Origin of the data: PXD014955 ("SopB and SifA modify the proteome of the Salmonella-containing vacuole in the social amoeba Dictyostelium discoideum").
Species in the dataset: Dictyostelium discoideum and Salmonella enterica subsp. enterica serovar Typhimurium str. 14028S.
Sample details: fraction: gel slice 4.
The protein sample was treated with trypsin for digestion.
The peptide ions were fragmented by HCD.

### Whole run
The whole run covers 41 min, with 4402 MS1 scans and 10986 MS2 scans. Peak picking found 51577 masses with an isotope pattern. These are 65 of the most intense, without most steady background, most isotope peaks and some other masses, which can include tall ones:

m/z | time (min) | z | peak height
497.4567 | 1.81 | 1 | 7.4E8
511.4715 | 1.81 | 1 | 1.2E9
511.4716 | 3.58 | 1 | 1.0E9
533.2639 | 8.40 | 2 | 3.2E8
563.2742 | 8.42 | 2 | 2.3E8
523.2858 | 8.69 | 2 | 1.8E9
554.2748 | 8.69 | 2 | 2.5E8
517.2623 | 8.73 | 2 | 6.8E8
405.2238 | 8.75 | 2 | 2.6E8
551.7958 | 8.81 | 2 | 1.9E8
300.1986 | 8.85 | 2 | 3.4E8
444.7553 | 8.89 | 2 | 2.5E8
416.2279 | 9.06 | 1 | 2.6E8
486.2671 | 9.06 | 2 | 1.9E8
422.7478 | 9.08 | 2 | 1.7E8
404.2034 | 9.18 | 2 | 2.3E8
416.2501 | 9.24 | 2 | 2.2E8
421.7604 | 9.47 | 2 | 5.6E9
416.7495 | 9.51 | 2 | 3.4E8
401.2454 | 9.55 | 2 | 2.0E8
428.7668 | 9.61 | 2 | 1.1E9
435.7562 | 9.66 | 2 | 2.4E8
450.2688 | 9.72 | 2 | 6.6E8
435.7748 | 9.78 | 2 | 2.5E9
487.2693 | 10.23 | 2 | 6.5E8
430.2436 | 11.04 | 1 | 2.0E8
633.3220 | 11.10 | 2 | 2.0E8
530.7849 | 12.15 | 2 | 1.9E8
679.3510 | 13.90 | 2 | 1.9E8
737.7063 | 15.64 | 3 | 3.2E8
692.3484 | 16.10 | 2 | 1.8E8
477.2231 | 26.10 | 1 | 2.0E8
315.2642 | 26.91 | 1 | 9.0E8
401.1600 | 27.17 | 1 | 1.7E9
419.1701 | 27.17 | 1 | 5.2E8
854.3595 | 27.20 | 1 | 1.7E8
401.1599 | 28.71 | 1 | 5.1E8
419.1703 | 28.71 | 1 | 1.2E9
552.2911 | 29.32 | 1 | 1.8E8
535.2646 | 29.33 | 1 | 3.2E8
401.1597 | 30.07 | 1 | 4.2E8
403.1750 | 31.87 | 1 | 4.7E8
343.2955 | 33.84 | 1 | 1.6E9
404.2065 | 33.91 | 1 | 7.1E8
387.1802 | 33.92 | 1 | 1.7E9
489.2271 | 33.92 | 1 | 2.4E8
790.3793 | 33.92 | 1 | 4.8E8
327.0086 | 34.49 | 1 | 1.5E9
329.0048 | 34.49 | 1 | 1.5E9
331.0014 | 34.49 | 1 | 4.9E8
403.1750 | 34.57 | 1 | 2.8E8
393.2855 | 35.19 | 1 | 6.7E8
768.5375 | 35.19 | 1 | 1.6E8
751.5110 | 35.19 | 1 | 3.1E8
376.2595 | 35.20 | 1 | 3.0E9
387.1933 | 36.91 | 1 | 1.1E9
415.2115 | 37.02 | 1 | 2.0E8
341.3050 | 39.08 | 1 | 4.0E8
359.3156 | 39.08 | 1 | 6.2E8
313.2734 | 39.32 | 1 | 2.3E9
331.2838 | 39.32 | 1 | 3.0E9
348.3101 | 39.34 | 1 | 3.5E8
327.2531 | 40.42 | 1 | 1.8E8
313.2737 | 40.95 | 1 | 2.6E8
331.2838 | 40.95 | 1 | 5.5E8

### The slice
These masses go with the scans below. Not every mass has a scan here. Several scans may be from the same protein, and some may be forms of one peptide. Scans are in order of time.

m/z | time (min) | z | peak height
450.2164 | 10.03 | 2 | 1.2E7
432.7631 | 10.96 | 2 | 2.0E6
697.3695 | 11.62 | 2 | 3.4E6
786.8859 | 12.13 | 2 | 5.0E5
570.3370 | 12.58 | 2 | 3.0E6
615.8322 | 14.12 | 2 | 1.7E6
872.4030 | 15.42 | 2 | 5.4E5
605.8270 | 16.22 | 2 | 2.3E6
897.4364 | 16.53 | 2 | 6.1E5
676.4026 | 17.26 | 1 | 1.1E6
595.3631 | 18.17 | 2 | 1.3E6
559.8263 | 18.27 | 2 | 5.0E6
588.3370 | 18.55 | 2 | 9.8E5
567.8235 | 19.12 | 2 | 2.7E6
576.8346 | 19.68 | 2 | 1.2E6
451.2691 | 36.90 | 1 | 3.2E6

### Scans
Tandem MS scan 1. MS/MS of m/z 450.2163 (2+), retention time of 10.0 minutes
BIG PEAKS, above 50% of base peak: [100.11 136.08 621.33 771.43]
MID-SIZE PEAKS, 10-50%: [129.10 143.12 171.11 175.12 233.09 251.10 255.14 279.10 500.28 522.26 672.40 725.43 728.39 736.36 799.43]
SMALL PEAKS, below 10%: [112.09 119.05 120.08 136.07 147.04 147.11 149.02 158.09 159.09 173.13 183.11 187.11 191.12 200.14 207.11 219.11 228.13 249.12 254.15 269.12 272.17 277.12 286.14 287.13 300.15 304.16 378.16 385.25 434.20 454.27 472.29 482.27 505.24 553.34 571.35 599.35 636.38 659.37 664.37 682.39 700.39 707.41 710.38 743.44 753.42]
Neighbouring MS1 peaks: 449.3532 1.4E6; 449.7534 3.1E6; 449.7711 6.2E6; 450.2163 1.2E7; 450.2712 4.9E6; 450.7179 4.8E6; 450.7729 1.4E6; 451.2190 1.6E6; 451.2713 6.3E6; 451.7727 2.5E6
Top candidate: YDVAFER, 99%
Explained peaks: 112.09 immonium R-NH3, 120.08 immonium F, 136.08 immonium Y, 143.12 int. VA-CO, 158.09 y1-NH3, 171.11 int. VA, 175.12 y1, 191.12 int. AF-CO, 219.11 int. AF, 249.12 int. FE-CO, 251.10 a2, 277.12 int. FE, 279.10 b2, 286.14 int. DVA, 287.13 y2-NH3, 304.16 y2, 378.16 b3, 434.20 y3-NH3, 505.24 y4-NH3, 522.26 y4, 621.33 y5, 736.36 y6

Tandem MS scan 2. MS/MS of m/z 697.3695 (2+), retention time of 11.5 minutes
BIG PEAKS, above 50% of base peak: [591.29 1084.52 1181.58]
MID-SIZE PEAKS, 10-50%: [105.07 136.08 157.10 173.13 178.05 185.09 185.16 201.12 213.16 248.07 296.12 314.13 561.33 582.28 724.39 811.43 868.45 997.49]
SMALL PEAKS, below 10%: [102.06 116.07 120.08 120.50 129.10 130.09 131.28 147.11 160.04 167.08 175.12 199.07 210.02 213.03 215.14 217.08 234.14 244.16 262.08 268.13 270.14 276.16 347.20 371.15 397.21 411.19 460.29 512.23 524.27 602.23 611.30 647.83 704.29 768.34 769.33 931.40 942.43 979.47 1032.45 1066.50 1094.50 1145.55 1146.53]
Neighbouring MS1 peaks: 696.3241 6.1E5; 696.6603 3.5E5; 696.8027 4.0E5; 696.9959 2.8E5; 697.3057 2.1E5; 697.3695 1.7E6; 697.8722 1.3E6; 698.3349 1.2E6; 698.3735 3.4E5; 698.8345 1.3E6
Top candidate: VIPSEGSYTLATR, 99%
Explained peaks: 102.06 immonium E, 136.08 immonium Y, 157.10 int. PS-CO, 167.08 int. PS-H2O, 175.12 y1, 185.09 int. PS, 185.16 a2, 199.07 int. SE-H2O, 213.16 b2, 215.14 int. TL, 217.08 int. SE, 276.16 y2, 296.12 int. PSE-H2O, 314.13 int. PSE, 347.20 y3, 371.15 int. PSEG, 460.29 y4, 561.33 y5, 582.28 y11-H2O++, 591.29 y11++, 647.83 y12++, 724.39 y6, 811.43 y7, 868.45 y8, 979.47 y9-H2O, 997.49 y9, 1084.52 y10, 1181.58 y11

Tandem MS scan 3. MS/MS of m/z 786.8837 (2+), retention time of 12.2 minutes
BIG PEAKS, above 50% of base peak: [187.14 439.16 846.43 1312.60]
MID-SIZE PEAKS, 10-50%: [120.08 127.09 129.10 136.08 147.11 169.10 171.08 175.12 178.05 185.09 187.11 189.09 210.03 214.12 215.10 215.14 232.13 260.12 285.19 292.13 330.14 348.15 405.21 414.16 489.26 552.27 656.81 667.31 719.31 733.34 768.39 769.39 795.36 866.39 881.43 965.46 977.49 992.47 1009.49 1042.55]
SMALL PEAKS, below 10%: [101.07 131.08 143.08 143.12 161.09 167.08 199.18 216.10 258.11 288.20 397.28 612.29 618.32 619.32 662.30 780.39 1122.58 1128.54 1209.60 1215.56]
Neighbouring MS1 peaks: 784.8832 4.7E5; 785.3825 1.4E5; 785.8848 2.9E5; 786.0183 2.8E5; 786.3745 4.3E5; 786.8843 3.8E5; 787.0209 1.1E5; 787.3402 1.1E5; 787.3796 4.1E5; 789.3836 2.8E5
Top candidate: TSSSSIQTLDFSGNK isolated at M+1, 99%
Explained peaks: 101.07 immonium Q, 120.08 immonium F, 129.10 y1-H2O, 147.11 y1, 161.09 a2, 171.08 b2-H2O, 189.09 b2, 258.11 b3-H2O, 405.21 y4, 552.27 y5, 667.31 y6, 780.39 y7, 881.43 y8, 992.47 y9-NH3, 1009.49 y9, 1122.58 y10, 1209.60 y11

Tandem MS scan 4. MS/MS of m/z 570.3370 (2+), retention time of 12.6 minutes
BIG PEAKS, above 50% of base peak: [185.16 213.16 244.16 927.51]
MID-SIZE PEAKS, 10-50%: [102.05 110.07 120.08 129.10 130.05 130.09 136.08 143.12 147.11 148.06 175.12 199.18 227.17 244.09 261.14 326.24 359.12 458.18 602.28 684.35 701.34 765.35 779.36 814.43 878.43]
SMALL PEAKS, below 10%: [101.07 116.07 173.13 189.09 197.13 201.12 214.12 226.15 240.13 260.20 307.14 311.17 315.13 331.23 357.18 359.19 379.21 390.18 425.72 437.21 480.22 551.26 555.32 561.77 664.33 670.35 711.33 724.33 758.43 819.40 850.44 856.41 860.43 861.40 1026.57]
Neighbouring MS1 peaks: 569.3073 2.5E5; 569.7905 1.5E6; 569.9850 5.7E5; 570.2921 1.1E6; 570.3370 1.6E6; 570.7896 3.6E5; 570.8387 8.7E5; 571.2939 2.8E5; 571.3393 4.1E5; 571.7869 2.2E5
Top candidate: IVLIVNEDPK, 99%
Explained peaks: 102.05 immonium E, 129.10 y1-H2O, 130.09 y1-NH3, 147.11 y1, 185.16 a2, 199.18 int. LI-CO, 213.16 b2, 214.12 int. VN, 226.15 y2-H2O, 227.17 int. LI, 244.09 int. NE, 244.16 y2, 326.24 b3, 359.12 int. NED, 359.19 y3, 458.18 int. VNED, 602.28 y5, 701.34 y6, 814.43 y7, 927.51 y8, 1026.57 y9

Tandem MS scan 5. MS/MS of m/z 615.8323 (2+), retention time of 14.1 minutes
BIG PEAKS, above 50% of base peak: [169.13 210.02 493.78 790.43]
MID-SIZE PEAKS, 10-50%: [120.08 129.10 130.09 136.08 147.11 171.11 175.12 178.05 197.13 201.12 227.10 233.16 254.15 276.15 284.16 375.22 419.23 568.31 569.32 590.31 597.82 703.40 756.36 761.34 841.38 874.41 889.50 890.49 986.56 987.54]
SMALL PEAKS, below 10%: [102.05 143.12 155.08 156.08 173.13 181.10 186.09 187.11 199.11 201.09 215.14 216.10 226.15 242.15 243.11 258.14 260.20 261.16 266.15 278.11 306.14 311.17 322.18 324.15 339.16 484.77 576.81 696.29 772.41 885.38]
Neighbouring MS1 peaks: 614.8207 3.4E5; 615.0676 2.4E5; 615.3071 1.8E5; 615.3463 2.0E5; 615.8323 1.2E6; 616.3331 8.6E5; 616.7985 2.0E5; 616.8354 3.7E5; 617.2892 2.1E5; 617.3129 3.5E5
Top candidate: (ac)-TTPVSLSQVEK, 99%
Explained peaks: 102.05 immonium E, 129.10 y1-H2O, 130.09 y1-NH3, 147.11 y1, 227.10 b2-H2O, 258.14 y2-H2O, 266.15 int. PVS-H2O, 276.15 y2, 284.16 int. PVS, 324.15 b3-H2O, 375.22 y3, 484.77 y9-H2O++, 493.78 y9++, 590.31 y5, 703.40 y6, 772.41 y7-H2O, 790.43 y7, 889.50 y8, 986.56 y9

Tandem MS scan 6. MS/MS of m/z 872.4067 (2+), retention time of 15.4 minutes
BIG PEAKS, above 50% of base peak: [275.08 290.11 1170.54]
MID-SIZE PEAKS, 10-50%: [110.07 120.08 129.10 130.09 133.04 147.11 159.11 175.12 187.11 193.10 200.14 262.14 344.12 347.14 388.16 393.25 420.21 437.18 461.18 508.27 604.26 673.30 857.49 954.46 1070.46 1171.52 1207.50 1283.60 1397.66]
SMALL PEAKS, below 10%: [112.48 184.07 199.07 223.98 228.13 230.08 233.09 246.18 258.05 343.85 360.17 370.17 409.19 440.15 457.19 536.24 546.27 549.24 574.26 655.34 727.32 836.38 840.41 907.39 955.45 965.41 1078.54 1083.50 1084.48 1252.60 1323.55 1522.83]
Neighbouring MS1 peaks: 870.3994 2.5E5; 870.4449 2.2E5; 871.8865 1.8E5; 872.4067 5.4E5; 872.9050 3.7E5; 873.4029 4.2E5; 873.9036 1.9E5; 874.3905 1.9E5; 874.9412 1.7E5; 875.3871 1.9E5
Top candidate: SVC(cam)NISENANFDFVK, 99%
Explained peaks: 120.08 immonium F, 129.10 y1-H2O, 130.09 y1-NH3, 133.04 immonium C(cam), 147.11 y1, 159.11 a2, 187.11 b2, 246.18 y2, 347.14 b3, 388.16 int. C(cam)NI, 393.25 y3, 461.18 b4, 508.27 y4, 574.26 b5, 655.34 y5, 840.41 y7, 954.46 y8, 1083.50 y9, 1170.54 y10, 1283.60 y11, 1397.66 y12

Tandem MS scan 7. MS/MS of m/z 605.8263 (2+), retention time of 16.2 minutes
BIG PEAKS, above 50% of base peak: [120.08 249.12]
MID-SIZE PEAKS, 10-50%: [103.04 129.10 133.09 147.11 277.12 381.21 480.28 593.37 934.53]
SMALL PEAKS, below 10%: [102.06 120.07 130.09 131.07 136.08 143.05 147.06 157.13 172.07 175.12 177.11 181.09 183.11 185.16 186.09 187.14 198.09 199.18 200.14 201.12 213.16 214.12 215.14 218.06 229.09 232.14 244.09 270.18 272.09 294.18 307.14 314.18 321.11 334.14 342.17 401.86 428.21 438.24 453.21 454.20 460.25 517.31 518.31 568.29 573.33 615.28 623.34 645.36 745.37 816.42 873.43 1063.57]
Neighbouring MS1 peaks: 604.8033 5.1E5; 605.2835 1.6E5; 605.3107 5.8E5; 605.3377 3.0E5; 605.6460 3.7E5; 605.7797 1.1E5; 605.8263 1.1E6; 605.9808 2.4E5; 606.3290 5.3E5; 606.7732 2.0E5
Top candidate: FEGGNLIVSFK, 99%
Explained peaks: 102.06 immonium E, 120.08 immonium F, 129.10 y1-H2O, 130.09 y1-NH3, 147.11 y1, 172.07 int. GN, 185.16 int. IV-CO, 213.16 int. IV, 229.09 int. GGN, 244.09 int. EGG, 249.12 a2, 277.12 b2, 294.18 y2, 334.14 b3, 342.17 int. GGNL, 381.21 y3, 480.28 y4, 593.37 y5, 934.53 y9, 1063.57 y10

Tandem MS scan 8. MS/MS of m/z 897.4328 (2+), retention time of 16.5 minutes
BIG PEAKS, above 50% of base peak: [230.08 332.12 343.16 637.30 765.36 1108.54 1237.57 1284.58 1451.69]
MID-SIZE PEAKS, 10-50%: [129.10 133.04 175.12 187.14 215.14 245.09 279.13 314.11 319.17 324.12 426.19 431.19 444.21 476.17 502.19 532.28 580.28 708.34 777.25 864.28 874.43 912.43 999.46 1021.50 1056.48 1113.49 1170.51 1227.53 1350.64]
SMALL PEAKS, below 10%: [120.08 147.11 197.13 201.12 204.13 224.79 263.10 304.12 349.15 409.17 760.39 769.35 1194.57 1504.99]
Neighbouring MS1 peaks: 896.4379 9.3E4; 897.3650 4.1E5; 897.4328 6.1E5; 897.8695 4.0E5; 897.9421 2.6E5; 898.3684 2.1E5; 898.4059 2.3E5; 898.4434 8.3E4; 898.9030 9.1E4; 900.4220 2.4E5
Top candidate: NDITLESFNEVTANAR, 99%
Explained peaks: 120.08 immonium F, 175.12 y1, 187.14 int. IT-CO, 197.13 int. IT-H2O, 201.12 int. VT, 215.14 int. IT, 230.08 b2, 343.16 b3, 349.15 int. SFN, 426.19 b4-H2O, 444.21 b4, 532.28 y5, 760.39 y7, 874.43 y8, 1021.50 y9, 1108.54 y10, 1237.57 y11, 1350.64 y12, 1451.69 y13

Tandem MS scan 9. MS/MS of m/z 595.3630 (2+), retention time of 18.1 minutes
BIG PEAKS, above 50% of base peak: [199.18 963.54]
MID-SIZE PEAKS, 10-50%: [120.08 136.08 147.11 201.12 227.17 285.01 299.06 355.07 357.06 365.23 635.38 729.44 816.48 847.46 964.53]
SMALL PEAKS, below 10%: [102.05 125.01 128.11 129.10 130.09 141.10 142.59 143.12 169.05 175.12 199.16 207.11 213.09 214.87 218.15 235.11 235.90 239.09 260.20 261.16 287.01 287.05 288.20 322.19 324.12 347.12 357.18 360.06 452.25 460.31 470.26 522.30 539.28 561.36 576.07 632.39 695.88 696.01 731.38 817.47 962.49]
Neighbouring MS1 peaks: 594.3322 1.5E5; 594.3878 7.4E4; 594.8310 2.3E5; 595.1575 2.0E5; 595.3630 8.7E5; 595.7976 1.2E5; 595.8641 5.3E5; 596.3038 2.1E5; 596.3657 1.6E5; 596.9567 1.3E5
Top candidate: LLFSPATSLLK, 99%
Explained peaks: 120.08 immonium F, 129.10 y1-H2O, 130.09 y1-NH3, 147.11 y1, 199.18 a2, 201.12 int. SL, 207.11 int. FS-CO, 227.17 b2, 235.11 int. FS, 260.20 y2, 261.16 int. LF, 357.18 int. SPAT, 365.23 y7++, 460.31 y4, 561.36 y5, 632.39 y6, 729.44 y7, 816.48 y8, 963.54 y9

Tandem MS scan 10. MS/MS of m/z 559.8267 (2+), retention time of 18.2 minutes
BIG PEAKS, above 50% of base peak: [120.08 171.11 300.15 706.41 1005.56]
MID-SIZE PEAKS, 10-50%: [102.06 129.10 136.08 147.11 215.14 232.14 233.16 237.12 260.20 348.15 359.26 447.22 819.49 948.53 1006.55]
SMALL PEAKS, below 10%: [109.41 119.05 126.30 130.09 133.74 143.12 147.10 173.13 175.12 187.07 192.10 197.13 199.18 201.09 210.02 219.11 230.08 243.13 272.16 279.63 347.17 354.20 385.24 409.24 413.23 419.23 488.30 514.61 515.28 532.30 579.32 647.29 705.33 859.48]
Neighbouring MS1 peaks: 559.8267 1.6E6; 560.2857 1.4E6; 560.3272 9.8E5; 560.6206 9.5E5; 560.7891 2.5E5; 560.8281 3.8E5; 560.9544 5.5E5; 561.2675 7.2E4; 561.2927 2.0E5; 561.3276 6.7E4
Top candidate: IGEIFAEVLK, 99%
Explained peaks: 102.06 immonium E, 120.08 immonium F, 129.10 y1-H2O, 130.09 y1-NH3, 143.12 a2, 147.11 y1, 171.11 b2, 187.07 int. GE, 201.09 int. AE, 215.14 int. EI-CO, 219.11 int. FA, 243.13 int. EI, 260.20 y2, 272.16 a3, 300.15 b3, 348.15 int. FAE, 359.26 y3, 385.24 a4, 413.23 b4, 447.22 int. GEIF, 488.30 y4, 706.41 y6, 819.49 y7, 948.53 y8, 1005.56 y9

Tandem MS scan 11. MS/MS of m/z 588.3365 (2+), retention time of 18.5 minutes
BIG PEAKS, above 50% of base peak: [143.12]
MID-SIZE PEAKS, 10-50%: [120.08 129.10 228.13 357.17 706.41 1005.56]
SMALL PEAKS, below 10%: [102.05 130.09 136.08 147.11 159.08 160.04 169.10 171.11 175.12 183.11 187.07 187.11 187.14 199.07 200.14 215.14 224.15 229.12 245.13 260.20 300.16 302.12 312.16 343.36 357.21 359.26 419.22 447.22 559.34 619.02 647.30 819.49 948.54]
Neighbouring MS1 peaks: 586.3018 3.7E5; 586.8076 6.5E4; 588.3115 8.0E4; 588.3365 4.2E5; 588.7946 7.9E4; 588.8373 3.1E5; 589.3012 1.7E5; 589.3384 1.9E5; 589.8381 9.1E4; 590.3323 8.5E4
Against scan 10, this peptide measures about 57.02 Da heavier. The peaks in common include scan 10's y1, y2, y3, y6, y7, y8 and y9. Shifted by that mass: that scan's b2 to 228.13, b3 to 357.17.
Top candidate: (cam)-IGEIFAEVLK, 85%
Explained peaks: 102.05 immonium E, 120.08 immonium F, 129.10 y1-H2O, 130.09 y1-NH3, 143.12 a1, 147.11 y1, 159.08 int. GE-CO, 171.11 b1, 187.07 int. GE, 200.14 a2, 228.13 b2, 229.12 int. EV, 260.20 y2, 300.16 int. GEI, 357.17 b3, 359.26 y3, 447.22 int. GEIF, 559.34 y5, 706.41 y6, 819.49 y7, 948.54 y8, 1005.56 y9

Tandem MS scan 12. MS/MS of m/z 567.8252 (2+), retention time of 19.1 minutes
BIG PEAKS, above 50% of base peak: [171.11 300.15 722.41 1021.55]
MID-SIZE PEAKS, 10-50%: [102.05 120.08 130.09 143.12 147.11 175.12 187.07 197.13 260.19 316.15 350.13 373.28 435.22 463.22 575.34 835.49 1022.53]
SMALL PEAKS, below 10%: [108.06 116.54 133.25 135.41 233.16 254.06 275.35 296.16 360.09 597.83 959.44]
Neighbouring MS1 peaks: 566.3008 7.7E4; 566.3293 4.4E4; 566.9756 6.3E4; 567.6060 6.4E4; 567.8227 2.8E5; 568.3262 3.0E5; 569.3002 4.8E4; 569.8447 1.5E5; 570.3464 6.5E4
Top candidate: LGEIFSDILK, 99%
Explained peaks: 102.05 immonium E, 120.08 immonium F, 130.09 y1-NH3, 143.12 a2, 147.11 y1, 171.11 b2, 187.07 int. GE, 260.19 y2, 300.15 b3, 316.15 int. SDI, 350.13 int. FSD, 373.28 y3, 463.22 int. IFSD, 575.34 y5, 722.41 y6, 835.49 y7, 1021.55 y9

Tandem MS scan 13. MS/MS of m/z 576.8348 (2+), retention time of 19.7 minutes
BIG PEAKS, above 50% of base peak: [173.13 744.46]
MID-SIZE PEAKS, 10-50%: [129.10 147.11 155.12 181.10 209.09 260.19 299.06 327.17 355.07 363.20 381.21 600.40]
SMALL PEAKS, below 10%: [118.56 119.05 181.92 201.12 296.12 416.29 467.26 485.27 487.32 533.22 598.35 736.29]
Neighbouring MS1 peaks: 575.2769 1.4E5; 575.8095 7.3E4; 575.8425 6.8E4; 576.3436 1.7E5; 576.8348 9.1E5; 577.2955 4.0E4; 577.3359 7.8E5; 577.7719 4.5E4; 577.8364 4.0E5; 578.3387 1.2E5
Top candidate: (pyro)-QPSIGSLAGVIK, 99%
Explained peaks: 129.10 y1-H2O, 147.11 y1, 173.13 int. SI-CO, 181.10 a2, 201.12 int. SI, 209.09 b2, 260.19 y2, 296.12 b3, 416.29 y4, 487.32 y5, 600.40 y6, 744.46 y8

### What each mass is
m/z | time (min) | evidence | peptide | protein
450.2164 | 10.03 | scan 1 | YDVAFER | Uncharacterized protein (Q54G31)
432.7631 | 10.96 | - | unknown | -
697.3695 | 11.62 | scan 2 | VIPSEGSYTLATR | Uncharacterized protein (Q54G31)
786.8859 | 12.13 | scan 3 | TSSSSIQTLDFSGNK isolated at M+1 | gacW
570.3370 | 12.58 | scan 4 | IVLIVNEDPK | Uncharacterized protein (Q54G31)
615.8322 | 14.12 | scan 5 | (ac)-TTPVSLSQVEK | gacW
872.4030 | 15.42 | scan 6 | SVC(cam)NISENANFDFVK | Uncharacterized protein (Q54G31)
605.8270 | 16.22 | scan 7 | FEGGNLIVSFK | Uncharacterized protein (Q54G31)
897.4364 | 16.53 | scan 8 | NDITLESFNEVTANAR | Uncharacterized protein (Q54G31)
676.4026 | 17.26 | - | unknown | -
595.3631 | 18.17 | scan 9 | LLFSPATSLLK | gacW
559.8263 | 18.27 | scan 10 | IGEIFAEVLK | Uncharacterized protein (Q54G31)
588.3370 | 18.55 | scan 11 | (cam)-IGEIFAEVLK | Uncharacterized protein (Q54G31)
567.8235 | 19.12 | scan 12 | LGEIFSDILK | Uncharacterized protein (Q54G31)
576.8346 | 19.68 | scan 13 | (pyro)-QPSIGSLAGVIK | gacW
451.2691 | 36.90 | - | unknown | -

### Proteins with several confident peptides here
- Scans 1, 2, 4, 6, 7, 8, 10, 11 and 12: 8 peptides of Uncharacterized protein (DDB_G0290465, Q54G31). These scans cover residues 93-102, 138-150, 160-166, 220-235, 264-278, 338-347, 476-485 and 668-678 of its 695 residues.
- Scans 3, 5, 9 and 13: 4 peptides of Rho GTPase-activating protein gacW (gacW, Q54G18). These scans cover residues 2-12, 376-390, 428-438 and 648-659 of its 1115 residues.